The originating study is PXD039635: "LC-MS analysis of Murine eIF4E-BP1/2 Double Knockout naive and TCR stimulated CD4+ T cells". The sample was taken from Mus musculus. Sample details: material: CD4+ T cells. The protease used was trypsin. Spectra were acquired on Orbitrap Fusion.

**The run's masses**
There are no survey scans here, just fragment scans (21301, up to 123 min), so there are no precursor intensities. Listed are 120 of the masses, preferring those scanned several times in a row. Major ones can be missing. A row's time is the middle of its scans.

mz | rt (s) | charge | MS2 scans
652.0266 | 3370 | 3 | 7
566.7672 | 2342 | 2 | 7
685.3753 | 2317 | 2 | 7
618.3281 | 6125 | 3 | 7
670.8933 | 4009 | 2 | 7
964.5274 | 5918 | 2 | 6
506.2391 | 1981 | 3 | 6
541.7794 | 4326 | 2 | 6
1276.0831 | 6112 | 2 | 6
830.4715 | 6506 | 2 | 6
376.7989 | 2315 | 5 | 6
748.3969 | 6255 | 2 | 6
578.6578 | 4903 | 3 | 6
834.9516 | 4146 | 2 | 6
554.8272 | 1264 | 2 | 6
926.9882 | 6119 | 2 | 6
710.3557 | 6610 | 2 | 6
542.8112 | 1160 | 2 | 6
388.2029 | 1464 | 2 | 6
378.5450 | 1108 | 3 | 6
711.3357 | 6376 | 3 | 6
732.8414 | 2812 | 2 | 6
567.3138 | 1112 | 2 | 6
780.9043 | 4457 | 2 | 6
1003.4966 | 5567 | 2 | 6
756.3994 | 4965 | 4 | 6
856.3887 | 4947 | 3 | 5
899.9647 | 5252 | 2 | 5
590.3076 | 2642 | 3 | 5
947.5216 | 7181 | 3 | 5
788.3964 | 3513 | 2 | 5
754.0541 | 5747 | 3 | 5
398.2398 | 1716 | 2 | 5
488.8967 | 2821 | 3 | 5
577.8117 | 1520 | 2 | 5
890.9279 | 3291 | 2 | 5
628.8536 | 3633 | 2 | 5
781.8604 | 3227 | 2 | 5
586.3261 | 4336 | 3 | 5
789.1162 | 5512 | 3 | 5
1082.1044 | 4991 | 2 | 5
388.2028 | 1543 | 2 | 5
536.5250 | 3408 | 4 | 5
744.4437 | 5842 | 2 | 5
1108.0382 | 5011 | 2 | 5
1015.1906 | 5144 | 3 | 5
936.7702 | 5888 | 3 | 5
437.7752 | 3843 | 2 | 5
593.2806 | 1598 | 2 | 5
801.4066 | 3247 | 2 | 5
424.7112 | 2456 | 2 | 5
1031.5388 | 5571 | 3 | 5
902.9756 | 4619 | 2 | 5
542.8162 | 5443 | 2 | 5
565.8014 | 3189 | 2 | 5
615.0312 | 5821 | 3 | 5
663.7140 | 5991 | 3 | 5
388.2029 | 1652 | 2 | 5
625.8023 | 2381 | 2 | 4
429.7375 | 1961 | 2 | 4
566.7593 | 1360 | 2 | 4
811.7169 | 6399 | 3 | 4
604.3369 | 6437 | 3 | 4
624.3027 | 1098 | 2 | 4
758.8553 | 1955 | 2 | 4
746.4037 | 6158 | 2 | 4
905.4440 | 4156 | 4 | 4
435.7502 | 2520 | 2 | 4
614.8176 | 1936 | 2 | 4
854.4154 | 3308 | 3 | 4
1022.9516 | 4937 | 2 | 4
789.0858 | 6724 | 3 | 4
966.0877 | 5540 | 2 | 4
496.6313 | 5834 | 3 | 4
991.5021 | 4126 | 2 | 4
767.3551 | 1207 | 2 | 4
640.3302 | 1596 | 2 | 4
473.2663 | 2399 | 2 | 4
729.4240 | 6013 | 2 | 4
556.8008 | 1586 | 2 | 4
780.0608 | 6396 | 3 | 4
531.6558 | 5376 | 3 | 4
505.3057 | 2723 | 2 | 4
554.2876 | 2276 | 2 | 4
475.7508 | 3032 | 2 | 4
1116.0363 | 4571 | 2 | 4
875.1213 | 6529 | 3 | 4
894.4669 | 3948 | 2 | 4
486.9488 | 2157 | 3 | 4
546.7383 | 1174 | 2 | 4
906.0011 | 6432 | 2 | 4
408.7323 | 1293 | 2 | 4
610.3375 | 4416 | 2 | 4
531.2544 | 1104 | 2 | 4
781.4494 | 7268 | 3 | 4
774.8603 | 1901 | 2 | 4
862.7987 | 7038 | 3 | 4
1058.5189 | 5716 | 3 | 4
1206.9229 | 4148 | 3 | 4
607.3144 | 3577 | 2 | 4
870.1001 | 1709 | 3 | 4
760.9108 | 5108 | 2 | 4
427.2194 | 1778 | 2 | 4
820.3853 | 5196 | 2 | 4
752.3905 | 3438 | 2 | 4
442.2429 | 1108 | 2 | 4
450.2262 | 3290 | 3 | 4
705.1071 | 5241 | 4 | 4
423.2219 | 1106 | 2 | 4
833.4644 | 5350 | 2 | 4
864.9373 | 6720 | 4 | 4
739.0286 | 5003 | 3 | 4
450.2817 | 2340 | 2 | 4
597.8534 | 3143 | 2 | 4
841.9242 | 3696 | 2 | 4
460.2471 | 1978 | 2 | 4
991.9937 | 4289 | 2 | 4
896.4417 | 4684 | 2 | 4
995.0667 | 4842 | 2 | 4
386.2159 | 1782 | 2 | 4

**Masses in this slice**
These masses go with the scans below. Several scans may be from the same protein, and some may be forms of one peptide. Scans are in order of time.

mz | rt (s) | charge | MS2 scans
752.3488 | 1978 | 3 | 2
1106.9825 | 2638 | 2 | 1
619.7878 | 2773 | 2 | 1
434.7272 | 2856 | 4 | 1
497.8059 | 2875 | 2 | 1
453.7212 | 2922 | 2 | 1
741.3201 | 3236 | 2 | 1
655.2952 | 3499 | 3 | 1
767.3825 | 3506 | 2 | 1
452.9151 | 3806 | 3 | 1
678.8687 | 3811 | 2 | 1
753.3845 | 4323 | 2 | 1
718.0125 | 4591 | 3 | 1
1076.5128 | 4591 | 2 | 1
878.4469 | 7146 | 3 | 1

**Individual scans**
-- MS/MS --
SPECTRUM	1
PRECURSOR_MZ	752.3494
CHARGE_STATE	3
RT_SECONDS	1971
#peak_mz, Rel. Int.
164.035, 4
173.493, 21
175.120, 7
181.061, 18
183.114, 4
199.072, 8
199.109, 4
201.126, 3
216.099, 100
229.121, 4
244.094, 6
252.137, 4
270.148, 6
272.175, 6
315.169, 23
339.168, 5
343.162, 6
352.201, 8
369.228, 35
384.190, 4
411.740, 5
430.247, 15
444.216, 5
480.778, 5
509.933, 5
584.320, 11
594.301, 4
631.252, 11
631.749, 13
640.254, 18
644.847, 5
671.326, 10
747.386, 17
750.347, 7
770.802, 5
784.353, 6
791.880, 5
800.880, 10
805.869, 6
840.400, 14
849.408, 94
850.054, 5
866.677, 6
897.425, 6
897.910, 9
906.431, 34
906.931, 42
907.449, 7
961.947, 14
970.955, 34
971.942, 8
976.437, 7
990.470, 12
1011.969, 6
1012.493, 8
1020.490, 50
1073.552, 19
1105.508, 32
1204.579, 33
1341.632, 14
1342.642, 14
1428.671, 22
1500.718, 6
Proposed peptide: SQVENPTASHVDNEYSQPPR
Conf.: very strong
From: T-cell surface glycoprotein CD5 (Cd5, P13379)
Fragment assignments:
mz,ion
216.099,b2
849.408,y15++
1020.490,y18++
906.931,y16++ M+1
369.228,y3
970.955,y17++
906.431,y16++
1204.579,y10
1105.508,y9
315.169,b3
1428.671,y12
747.386,y6
840.400,y15-H2O++
1342.642,y11 M+1
1341.632,y11
961.947,y17-H2O++
990.470,y8
584.320,y5
800.880,y14++
671.326,y11++
897.910,y16-NH3++
352.201,y3-NH3
199.072,b2-NH3
175.120,y1
750.347,y13++
1011.969,y18-NH3++
244.094,EN internal
897.425,y16-H2O++
270.148,PTA internal
272.175,y2
444.216,b4
791.880,y14-H2O++
252.137,PTA-H2O internal
384.190,NPTA internal
229.121,VE internal
199.109,PT internal
201.126,VE-CO internal

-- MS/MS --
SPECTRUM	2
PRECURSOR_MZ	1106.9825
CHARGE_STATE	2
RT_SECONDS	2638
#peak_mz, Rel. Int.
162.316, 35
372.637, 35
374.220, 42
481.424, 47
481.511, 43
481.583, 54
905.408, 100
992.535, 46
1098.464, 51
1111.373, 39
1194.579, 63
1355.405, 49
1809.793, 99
Proposed peptide: SSTQPDNSSDSDYDLQVAQR
Conf.: weak
From: T-cell surface glycoprotein CD5 (Cd5, P13379), if the peptide is right
Fragment assignments:
mz,ion
905.408,y16++
1809.793,y16
1194.579,y10
1098.464,prec-NH3++
992.535,y8
374.220,y3

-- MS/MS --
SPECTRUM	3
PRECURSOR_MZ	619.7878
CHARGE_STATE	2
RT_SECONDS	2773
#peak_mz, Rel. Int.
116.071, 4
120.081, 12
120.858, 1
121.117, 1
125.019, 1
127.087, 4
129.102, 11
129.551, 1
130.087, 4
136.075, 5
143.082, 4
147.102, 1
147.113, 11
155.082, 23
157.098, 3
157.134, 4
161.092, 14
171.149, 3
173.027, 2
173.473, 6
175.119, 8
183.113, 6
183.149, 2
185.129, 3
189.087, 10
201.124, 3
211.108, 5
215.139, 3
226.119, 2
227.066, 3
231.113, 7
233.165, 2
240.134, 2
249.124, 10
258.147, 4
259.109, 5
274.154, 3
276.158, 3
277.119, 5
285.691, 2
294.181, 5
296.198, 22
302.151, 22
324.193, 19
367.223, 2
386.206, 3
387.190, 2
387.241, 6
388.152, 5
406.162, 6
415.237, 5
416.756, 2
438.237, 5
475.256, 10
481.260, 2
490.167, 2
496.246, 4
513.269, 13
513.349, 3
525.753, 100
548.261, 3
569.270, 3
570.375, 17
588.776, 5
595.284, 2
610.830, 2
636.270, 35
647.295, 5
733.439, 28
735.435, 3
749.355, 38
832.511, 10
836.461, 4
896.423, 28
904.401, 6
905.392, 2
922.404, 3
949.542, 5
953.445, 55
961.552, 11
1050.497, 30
Proposed peptide: TSPGFLC(cm)AQEK
Conf.: very strong
From: T-cell surface glycoprotein CD5 (Cd5, P13379)
Fragment assignments:
mz,ion
525.753,y9++
953.445,y8
749.355,y6
636.270,y5
1050.497,y9
896.423,y7
155.082,PG internal
302.151,PGF internal
161.092,a2
120.081,immonium F
129.102,y1-H2O
147.113,y1
475.256,y4
189.087,b2
415.237,PGFL internal
127.087,PG-CO internal
130.087,y1-NH3
258.147,a3
276.158,y2
386.206,y3-H2O
569.270,y10++
387.190,y3-NH3
490.167,C(cm)AQE internal

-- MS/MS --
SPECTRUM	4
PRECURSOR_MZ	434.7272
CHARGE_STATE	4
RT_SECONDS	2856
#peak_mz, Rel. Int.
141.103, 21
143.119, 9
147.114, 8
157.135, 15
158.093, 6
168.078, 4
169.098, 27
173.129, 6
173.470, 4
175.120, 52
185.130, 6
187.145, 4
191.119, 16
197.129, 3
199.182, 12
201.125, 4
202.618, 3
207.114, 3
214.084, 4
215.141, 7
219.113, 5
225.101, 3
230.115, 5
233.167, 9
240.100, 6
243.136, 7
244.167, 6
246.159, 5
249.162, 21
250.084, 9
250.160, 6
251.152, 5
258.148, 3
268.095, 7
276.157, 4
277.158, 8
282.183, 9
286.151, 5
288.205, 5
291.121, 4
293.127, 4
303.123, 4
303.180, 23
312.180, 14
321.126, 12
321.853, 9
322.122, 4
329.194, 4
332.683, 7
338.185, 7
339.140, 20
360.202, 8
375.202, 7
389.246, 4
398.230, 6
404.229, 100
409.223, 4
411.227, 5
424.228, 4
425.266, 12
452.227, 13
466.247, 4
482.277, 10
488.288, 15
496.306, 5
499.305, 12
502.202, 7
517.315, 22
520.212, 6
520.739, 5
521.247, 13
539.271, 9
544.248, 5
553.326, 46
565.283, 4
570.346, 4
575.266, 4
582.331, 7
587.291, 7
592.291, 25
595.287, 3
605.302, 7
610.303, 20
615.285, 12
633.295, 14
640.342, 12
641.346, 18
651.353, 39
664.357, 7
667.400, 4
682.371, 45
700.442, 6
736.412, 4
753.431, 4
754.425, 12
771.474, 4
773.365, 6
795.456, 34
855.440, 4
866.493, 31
Proposed peptide: NSHLSAYPALEGALHR
Conf.: very strong
From: T-cell surface glycoprotein CD5 (Cd5, P13379)
Fragment assignments:
mz,ion
175.120,y1
553.326,y5
682.371,y6
795.456,y7
866.493,y8
592.291,b11++
610.303,b6
339.140,b3
312.180,y2
521.247,b5-H2O
452.227,b4
425.266,y3
482.277,y9++
282.183,PAL internal
321.853,y9+++
332.683,y6-H2O++
664.357,y6-H2O
338.185,SHL internal
398.230,y7++
773.365,b7
158.093,y1-NH3
496.306,y4
411.227,PALE internal
322.122,b3-NH3
409.223,HLSA internal

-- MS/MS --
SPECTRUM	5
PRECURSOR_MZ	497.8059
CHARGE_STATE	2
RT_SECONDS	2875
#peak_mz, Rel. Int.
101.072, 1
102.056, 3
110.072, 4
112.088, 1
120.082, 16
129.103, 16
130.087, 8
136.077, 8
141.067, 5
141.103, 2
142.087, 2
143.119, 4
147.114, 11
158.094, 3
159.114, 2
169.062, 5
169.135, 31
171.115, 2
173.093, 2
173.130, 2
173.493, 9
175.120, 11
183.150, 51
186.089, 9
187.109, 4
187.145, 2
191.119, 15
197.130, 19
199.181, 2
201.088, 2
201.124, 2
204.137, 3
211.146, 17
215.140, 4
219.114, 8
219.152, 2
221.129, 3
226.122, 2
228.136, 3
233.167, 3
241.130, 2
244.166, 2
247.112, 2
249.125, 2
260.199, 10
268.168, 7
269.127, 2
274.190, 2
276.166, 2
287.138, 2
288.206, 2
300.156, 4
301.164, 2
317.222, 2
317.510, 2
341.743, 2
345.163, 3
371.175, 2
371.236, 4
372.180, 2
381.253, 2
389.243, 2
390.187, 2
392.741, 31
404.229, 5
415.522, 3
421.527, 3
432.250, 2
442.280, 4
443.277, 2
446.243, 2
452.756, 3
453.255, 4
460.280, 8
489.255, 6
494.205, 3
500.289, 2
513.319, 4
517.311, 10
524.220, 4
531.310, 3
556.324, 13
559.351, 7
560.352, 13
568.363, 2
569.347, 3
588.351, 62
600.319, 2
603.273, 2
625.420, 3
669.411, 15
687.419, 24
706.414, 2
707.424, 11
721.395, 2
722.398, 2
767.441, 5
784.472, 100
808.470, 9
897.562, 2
Proposed peptide: PLPVALQTR
Conf.: very strong
From: Polyglutamine-binding protein 1 (Pqbp1, Q91VJ5)
Fragment assignments:
mz,ion
784.472,y7
588.351,y5
183.150,a2
392.741,y7++
169.135,PV-CO internal
687.419,y6
197.130,PV internal
211.146,b2
669.411,y6-H2O
175.120,y1
517.311,y4
268.168,PVA internal
767.441,y7-NH3
404.229,y3
143.119,VA-CO internal
158.094,y1-NH3
171.115,VA internal
897.562,y8
381.253,LPVA internal
276.166,y2
500.289,y4-NH3
101.072,immonium Q
112.088,immonium R-NH3
Likely interfering peptide: ANTFVAELK, charge 2, m/z 496.77; its peaks: y1 147.114, b2 186.089, y2 260.199, b3 287.138, y3 389.243, y4 460.280, y5 559.351, y6 706.414

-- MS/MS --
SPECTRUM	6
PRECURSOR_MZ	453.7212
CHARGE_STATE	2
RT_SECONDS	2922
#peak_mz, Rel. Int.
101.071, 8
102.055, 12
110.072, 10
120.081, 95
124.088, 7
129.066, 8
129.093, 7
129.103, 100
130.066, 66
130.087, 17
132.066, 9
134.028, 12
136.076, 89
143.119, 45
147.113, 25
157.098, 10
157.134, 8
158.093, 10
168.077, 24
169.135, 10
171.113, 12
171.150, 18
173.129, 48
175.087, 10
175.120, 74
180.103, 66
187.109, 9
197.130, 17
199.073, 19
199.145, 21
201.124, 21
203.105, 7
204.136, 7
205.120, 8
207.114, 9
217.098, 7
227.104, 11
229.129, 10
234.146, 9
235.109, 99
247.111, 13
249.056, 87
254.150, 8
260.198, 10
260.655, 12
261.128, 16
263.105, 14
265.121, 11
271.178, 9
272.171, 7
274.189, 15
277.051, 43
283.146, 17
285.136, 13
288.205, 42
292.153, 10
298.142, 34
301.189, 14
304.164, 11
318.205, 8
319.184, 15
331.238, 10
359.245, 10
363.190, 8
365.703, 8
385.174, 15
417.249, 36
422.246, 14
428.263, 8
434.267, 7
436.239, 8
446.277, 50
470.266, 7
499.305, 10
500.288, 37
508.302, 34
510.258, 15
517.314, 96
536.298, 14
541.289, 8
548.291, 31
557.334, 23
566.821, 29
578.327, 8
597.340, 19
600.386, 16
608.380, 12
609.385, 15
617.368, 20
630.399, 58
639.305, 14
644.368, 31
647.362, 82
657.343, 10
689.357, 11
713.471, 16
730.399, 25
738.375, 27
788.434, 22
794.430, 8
Proposed peptide: DC(cm)LASIAR
Conf.: very strong
From: Tubulin--tyrosine ligase-like protein 12 (Ttll12, Q3UDE2)
Fragment assignments:
mz,ion
517.314,y5
249.056,a2
175.120,y1
630.399,y6
446.277,y4
277.051,b2
500.288,y5-NH3
499.305,y5-H2O
359.245,y3
229.129,y2-NH3
158.093,y1-NH3
428.263,y4-H2O

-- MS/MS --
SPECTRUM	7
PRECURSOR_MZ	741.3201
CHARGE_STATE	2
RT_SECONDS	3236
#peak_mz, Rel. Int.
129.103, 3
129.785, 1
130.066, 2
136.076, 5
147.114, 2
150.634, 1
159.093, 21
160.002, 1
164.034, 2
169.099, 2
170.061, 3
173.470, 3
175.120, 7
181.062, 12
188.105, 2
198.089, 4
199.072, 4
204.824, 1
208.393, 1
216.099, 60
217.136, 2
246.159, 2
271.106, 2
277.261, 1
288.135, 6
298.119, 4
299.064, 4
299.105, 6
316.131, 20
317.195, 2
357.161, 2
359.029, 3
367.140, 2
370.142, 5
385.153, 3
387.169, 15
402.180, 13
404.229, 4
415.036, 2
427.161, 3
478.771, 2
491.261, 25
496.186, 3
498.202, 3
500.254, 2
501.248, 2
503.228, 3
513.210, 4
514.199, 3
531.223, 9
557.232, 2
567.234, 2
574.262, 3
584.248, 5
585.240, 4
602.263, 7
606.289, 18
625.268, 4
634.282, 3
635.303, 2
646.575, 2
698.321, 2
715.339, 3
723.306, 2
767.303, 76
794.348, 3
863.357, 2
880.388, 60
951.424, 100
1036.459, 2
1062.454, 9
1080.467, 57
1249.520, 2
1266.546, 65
Proposed peptide: SQWEALC(cm)DSSAAR
Conf.: very strong
From: T-cell surface glycoprotein CD5 (Cd5, P13379)
Fragment assignments:
mz,ion
951.424,y9
767.303,y7
1266.546,y11
216.099,b2
880.388,y8
1080.467,y10
491.261,y5
159.093,immonium W
316.131,WE internal
606.289,y6
387.169,WEA internal
402.180,b3
531.223,b4
1062.454,y10-H2O
175.120,y1
602.263,b5
288.135,WE-CO internal
584.248,b5-H2O
199.072,b2-NH3
404.229,y4
625.268,y11-NH3++
298.119,WE-H2O internal
198.089,b2-H2O
513.210,b4-H2O
585.240,b5-NH3
503.228,a4
385.153,b3-NH3
574.262,a5
514.199,b4-NH3
715.339,b6
246.159,y2
863.357,y8-NH3
188.105,a2
1249.520,y11-NH3
317.195,y3
698.321,b6-NH3
500.254,WEAL internal

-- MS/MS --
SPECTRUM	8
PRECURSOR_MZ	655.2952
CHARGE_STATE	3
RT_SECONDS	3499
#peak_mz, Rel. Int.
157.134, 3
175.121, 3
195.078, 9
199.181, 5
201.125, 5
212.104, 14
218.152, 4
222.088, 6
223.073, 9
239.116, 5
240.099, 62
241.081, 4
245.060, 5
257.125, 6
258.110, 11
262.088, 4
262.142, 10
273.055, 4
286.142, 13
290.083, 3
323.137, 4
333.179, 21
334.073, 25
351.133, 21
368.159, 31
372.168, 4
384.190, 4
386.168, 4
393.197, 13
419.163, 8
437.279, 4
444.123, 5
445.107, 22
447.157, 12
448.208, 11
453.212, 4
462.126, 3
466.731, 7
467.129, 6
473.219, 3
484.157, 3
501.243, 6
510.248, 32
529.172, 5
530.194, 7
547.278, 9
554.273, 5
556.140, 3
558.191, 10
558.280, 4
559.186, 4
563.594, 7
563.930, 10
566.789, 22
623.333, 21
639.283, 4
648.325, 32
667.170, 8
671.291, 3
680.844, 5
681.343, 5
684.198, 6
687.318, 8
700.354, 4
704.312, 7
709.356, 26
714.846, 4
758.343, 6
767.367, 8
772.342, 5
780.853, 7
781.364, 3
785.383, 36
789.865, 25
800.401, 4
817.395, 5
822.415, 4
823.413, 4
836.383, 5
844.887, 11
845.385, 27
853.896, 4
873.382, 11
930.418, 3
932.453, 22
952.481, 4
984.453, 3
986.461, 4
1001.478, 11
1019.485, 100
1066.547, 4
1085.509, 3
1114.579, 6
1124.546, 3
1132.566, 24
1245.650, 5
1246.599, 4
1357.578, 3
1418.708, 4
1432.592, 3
Proposed peptide: EQQC(cm)GDLISFHTVDADK
Conf.: very strong
From: T-cell surface glycoprotein CD5 (Cd5, P13379)
Fragment assignments:
mz,ion
1019.485,y9
240.099,b2-H2O
785.383,y7
648.325,y6
510.248,y9++
368.159,b3-H2O
845.385,y15-NH3++
709.356,y13++
334.073,C(cm)GD internal
789.865,y14++
1132.566,y10
566.789,y10++
932.453,y8
623.333,y11++
333.179,y3
393.197,y7++
286.142,GDL internal
447.157,C(cm)GDL internal
1001.478,y9-H2O
258.110,b2
844.887,y15-H2O++
448.208,y4
262.142,y2
547.278,y5
767.367,y7-H2O
466.731,y8++
780.853,y14-H2O++
257.125,QQ internal
501.243,y9-H2O++
529.172,b4-H2O
201.125,IS internal
681.343,y12++ M+1
680.844,y12++
239.116,HT internal
1245.650,y11
372.168,SFH internal
453.212,HTVD internal
262.088,QC(cm)-CO internal
241.081,b2-NH3
700.354,y13-H2O++
853.896,y15++
384.190,y7-H2O++
386.168,b3
558.280,y10-NH3++
290.083,QC(cm) internal
473.219,SFHT internal

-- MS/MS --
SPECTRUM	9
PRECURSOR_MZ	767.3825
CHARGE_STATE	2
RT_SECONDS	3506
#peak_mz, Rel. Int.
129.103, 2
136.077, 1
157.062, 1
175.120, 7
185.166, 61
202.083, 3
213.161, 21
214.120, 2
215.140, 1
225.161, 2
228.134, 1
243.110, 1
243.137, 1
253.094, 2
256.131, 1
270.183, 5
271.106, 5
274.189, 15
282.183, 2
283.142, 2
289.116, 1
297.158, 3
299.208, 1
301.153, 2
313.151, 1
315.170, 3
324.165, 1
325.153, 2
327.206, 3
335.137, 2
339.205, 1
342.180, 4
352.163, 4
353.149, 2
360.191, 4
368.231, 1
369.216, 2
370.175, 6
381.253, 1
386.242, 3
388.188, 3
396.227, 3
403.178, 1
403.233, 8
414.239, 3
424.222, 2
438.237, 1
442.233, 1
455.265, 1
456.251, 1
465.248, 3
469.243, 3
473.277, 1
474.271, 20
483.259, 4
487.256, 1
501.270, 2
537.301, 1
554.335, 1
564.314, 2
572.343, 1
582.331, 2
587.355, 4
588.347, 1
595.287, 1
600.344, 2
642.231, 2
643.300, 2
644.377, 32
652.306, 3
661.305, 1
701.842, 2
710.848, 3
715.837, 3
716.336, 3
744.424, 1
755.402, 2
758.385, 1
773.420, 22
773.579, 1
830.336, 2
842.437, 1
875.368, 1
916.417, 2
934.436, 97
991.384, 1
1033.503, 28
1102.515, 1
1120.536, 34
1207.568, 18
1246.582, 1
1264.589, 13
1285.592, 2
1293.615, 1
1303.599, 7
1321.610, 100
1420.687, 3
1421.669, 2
Proposed peptide: LVGGSSVC(cm)EGIAEVR
Conf.: very strong
From: T-cell surface glycoprotein CD5 (Cd5, P13379)
Fragment assignments:
mz,ion
1321.610,y13
934.436,y8
185.166,a2
1120.536,y10
644.377,y6
1033.503,y9
773.420,y7
213.161,b2
474.271,y4
1207.568,y11
274.189,y2
1264.589,y12
403.233,y3
175.120,y1
1303.599,y13-H2O
270.183,b3
587.355,y5
483.259,b6-H2O
652.306,y13-H2O++
327.206,b4
396.227,b5-H2O
710.848,y14++
414.239,b5
202.083,GGS internal
1420.687,y14
386.242,a5
916.417,y8-H2O
755.402,y7-H2O
701.842,y14-H2O++
582.331,b7-H2O
214.120,VGG internal
501.270,b6
600.344,b7
301.153,VGGS internal
572.343,a7
758.385,prec-H2O++
1246.582,y12-H2O
473.277,a6
289.116,GGSS internal
299.208,a4
661.305,y13++
595.287,y11-H2O++

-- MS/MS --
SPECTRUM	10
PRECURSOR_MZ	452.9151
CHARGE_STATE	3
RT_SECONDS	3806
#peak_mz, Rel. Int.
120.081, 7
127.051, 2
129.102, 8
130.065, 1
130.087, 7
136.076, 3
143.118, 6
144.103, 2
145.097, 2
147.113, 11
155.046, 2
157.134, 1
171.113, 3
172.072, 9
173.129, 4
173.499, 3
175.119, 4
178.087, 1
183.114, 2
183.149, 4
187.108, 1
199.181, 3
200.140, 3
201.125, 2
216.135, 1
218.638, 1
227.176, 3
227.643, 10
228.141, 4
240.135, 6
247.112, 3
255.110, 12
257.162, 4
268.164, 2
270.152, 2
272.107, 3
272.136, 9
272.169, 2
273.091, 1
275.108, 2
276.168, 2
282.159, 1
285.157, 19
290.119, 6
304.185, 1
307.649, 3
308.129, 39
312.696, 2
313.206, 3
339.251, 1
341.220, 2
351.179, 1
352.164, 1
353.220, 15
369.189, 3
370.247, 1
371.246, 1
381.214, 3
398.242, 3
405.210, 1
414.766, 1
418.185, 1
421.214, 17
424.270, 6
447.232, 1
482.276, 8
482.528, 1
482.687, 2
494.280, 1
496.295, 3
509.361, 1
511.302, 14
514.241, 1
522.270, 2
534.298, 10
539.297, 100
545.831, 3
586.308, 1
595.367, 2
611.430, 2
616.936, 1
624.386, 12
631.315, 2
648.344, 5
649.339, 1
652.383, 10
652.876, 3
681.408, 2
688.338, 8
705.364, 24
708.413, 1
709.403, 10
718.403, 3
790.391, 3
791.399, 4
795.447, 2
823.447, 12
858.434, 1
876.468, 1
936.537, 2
Proposed peptide: DRPLGLGNLIC(cm)K
Conf.: very strong
From: T-cell surface glycoprotein CD5 (Cd5, P13379)
Fragment assignments:
mz,ion
539.297,b5
308.129,y2
705.364,y6
285.157,LGN internal
421.214,y3
511.302,a5
823.447,b8
624.386,a6
255.110,b2-NH3
147.113,y1
709.403,b7
534.298,y4
652.383,b6
172.072,GN internal
272.136,b2
688.338,y6-NH3
129.102,y1-H2O
482.276,b4
130.087,y1-NH3
290.119,y2-H2O
143.118,LG-CO internal
424.270,RPLG internal
648.344,y5
171.113,LG internal
247.112,IC(cm)-CO internal
199.181,LI-CO internal
227.176,LI internal
398.242,LGNL internal
369.189,b3
522.270,b5-NH3
795.447,a8
631.315,y5-NH3
681.408,a7
341.220,NLI internal
275.108,IC(cm) internal
270.152,b5++
936.537,b9
352.164,b3-NH3
351.179,b3-H2O

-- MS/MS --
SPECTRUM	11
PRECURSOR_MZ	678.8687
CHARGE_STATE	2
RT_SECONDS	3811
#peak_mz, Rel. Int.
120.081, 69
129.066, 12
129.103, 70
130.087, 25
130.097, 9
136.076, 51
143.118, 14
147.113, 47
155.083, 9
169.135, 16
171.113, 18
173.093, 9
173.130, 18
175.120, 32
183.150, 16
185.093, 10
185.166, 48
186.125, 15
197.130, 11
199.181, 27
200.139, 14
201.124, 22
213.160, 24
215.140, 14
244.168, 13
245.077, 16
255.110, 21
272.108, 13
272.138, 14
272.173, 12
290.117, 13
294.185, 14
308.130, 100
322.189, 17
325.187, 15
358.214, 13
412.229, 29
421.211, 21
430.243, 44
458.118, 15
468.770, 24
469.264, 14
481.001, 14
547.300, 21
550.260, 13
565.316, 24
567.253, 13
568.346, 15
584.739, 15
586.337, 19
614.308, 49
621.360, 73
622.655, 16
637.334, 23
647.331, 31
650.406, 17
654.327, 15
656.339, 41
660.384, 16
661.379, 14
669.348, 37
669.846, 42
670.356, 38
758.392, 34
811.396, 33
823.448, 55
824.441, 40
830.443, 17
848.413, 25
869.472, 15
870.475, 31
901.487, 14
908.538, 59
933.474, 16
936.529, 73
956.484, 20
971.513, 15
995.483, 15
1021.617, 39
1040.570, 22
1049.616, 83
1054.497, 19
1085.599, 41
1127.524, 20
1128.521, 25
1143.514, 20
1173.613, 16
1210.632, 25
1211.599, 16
The same neutral mass as scan 10, in a different charge state and at about the same time. Recurring here: scan 10's b2, b8, b9, y1, y2 and y3.
Proposed peptide: DRPLGLGNLIC(cm)K
Conf.: very strong
From: T-cell surface glycoprotein CD5 (Cd5, P13379)
Fragment assignments:
mz,ion
308.130,y2
1049.616,b10
936.529,b9
621.360,y11++
129.103,y1-H2O
908.538,a9
823.448,b8
147.113,y1
1085.599,y10
1021.617,a10
670.356,prec-NH3++
412.229,b8++
130.087,y1-NH3
1210.632,b11
468.770,b9++
421.211,y3
255.110,b2-NH3
272.138,b2
290.117,y2-H2O

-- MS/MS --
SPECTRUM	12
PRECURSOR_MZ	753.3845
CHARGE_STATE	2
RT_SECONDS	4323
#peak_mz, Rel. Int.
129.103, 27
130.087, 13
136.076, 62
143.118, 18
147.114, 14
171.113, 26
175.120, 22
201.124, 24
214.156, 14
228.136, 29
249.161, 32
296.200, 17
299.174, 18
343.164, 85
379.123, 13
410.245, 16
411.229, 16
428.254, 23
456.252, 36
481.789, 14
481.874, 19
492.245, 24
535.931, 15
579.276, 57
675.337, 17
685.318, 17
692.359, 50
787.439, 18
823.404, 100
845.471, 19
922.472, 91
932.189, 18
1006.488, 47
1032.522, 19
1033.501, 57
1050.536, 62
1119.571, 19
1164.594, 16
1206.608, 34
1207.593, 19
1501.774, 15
Proposed peptide: GGLDIQVMLSGSNSK
Conf.: very strong
From: T-cell surface glycoprotein CD5 (Cd5, P13379)
Fragment assignments:
mz,ion
823.404,y8
922.472,y9
343.164,b4
1050.536,y10
579.276,y6
1033.501,y10-NH3
692.359,y7
456.252,b5
228.136,b3
129.103,y1-H2O
171.113,GL internal
201.124,LS internal
492.245,y5
428.254,a5
1032.522,y10-H2O
143.118,GL-CO internal
675.337,y7-NH3
147.114,y1
130.087,y1-NH3

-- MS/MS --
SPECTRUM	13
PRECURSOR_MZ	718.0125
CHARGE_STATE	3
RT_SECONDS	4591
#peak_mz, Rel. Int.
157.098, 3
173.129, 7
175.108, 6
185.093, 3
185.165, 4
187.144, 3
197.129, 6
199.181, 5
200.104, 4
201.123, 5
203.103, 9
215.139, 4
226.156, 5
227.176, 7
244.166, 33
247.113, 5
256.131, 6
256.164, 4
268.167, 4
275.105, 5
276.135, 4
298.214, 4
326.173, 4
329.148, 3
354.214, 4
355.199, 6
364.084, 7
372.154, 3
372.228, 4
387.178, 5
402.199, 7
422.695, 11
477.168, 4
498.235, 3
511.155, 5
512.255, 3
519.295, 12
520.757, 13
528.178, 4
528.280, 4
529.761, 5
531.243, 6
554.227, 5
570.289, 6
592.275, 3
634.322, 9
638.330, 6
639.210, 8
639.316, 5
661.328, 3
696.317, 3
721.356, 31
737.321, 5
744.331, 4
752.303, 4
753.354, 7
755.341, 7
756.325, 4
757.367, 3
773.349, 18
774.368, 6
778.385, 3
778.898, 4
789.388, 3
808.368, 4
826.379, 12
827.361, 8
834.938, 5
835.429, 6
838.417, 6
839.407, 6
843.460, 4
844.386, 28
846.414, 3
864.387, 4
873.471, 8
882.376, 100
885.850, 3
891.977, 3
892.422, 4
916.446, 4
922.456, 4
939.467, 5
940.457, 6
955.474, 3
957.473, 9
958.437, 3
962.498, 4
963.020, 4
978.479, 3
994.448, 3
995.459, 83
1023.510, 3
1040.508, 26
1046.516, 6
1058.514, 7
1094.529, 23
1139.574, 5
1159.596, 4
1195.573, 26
Proposed peptide: TTAQEGGQALTVIC(cm)SDFQPK
Conf.: very strong
From: T-cell surface glycoprotein CD5 (Cd5, P13379)
Fragment assignments:
mz,ion
882.376,y7
995.459,y8
244.166,y2
721.356,y6
844.386,b9
1040.508,b11-H2O
1195.573,y10
1094.529,y9
773.349,b8
519.295,y4
826.379,b9-H2O
957.473,b10
203.103,b2
634.322,y5
827.361,b9-NH3
755.341,b8-H2O
173.129,TV-CO internal
1058.514,b11
364.084,C(cm)SD internal
402.199,b4
774.368,y14-NH3++
355.199,y3-NH3
531.243,b5
197.129,LT-H2O internal
940.457,b10-NH3
256.131,b3-H2O
175.108,a2
275.105,IC(cm) internal
226.156,y2-H2O
939.467,b10-H2O
511.155,C(cm)SDF internal
247.113,IC(cm)-CO internal
201.123,TV internal
1139.574,b12-H2O
372.228,y3
354.214,y3-H2O
477.168,IC(cm)SD internal
756.325,b8-NH3
276.135,FQ internal
215.139,LT internal
200.104,AQ internal
329.148,AQE internal
498.235,y8++
372.154,QEGG internal
185.093,b2-H2O
187.144,LT-CO internal

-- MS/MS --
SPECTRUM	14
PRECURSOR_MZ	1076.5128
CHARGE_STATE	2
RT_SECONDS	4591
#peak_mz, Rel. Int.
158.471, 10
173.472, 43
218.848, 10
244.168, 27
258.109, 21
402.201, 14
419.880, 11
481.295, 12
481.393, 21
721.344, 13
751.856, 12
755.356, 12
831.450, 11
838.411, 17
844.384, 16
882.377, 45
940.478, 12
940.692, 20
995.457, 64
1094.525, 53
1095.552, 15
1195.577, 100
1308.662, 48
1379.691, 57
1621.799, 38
Same neutral mass as scan 13, in a different charge state and at about the same time. Shared peaks include that scan's b4, b9, y2, y6, y7, y8, y9 and y10.
Proposed peptide: TTAQEGGQALTVIC(cm)SDFQPK
Conf.: very strong
From: T-cell surface glycoprotein CD5 (Cd5, P13379)
Fragment assignments:
mz,ion
1195.577,y10
995.457,y8
1379.691,y12
1094.525,y9
1308.662,y11
882.377,y7
1621.799,y15
244.168,y2
258.109,QE internal
844.384,b9
402.201,b4
721.344,y6

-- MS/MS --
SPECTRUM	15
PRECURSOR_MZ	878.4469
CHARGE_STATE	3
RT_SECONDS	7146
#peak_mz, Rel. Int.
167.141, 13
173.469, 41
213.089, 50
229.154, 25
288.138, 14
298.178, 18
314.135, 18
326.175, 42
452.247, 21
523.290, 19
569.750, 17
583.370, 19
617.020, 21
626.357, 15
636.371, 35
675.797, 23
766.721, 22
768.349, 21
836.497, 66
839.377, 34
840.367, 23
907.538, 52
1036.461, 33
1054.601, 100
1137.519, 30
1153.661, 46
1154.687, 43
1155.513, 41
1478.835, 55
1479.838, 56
Proposed peptide: GIHC(cm)AIDASQTPDIVFASILAAFSK
Conf.: strong
From: Adenylate kinase 2, mitochondrial (Ak2, Q9WTP6)
Fragment assignments:
mz,ion
1054.601,y10
836.497,y8
1479.838,y14 M+1
1478.835,y14
907.538,y9
213.089,PD internal
1153.661,y11
326.175,PDI internal
1155.513,b11
636.371,y6
839.377,b8
1036.461,b10-H2O
1137.519,b11-H2O
675.797,b13-NH3++
768.349,b7
452.247,y4
523.290,y5
314.135,TPD internal
569.750,b11-NH3++

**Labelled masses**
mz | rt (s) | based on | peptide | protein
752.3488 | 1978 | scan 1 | SQVENPTASHVDNEYSQPPR | Cd5
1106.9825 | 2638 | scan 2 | SSTQPDNSSDSDYDLQVAQR (uncertain) | Cd5, if the peptide is right
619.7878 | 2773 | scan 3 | TSPGFLC(cm)AQEK | Cd5
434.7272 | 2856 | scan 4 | NSHLSAYPALEGALHR | Cd5
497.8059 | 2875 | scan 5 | PLPVALQTR | Pqbp1
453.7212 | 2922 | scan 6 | DC(cm)LASIAR | Ttll12
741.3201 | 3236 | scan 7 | SQWEALC(cm)DSSAAR | Cd5
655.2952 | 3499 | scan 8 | EQQC(cm)GDLISFHTVDADK | Cd5
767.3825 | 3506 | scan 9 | LVGGSSVC(cm)EGIAEVR | Cd5
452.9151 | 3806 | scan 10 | DRPLGLGNLIC(cm)K | Cd5
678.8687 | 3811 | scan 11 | DRPLGLGNLIC(cm)K | Cd5
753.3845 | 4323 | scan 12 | GGLDIQVMLSGSNSK | Cd5
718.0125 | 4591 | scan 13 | TTAQEGGQALTVIC(cm)SDFQPK | Cd5
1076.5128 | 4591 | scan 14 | TTAQEGGQALTVIC(cm)SDFQPK | Cd5
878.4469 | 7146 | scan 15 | GIHC(cm)AIDASQTPDIVFASILAAFSK | Ak2

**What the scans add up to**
- Scans 1, 3, 4, 7, 8, 9, 10, 11, 12, 13 and 14: 9 peptides of T-cell surface glycoprotein CD5 (Cd5, P13379). These scans cover residues 28-42, 191-202, 254-273, 278-292, 295-307, 318-345 and 438-473 of its 494 residues. Scan 2 may belong here too.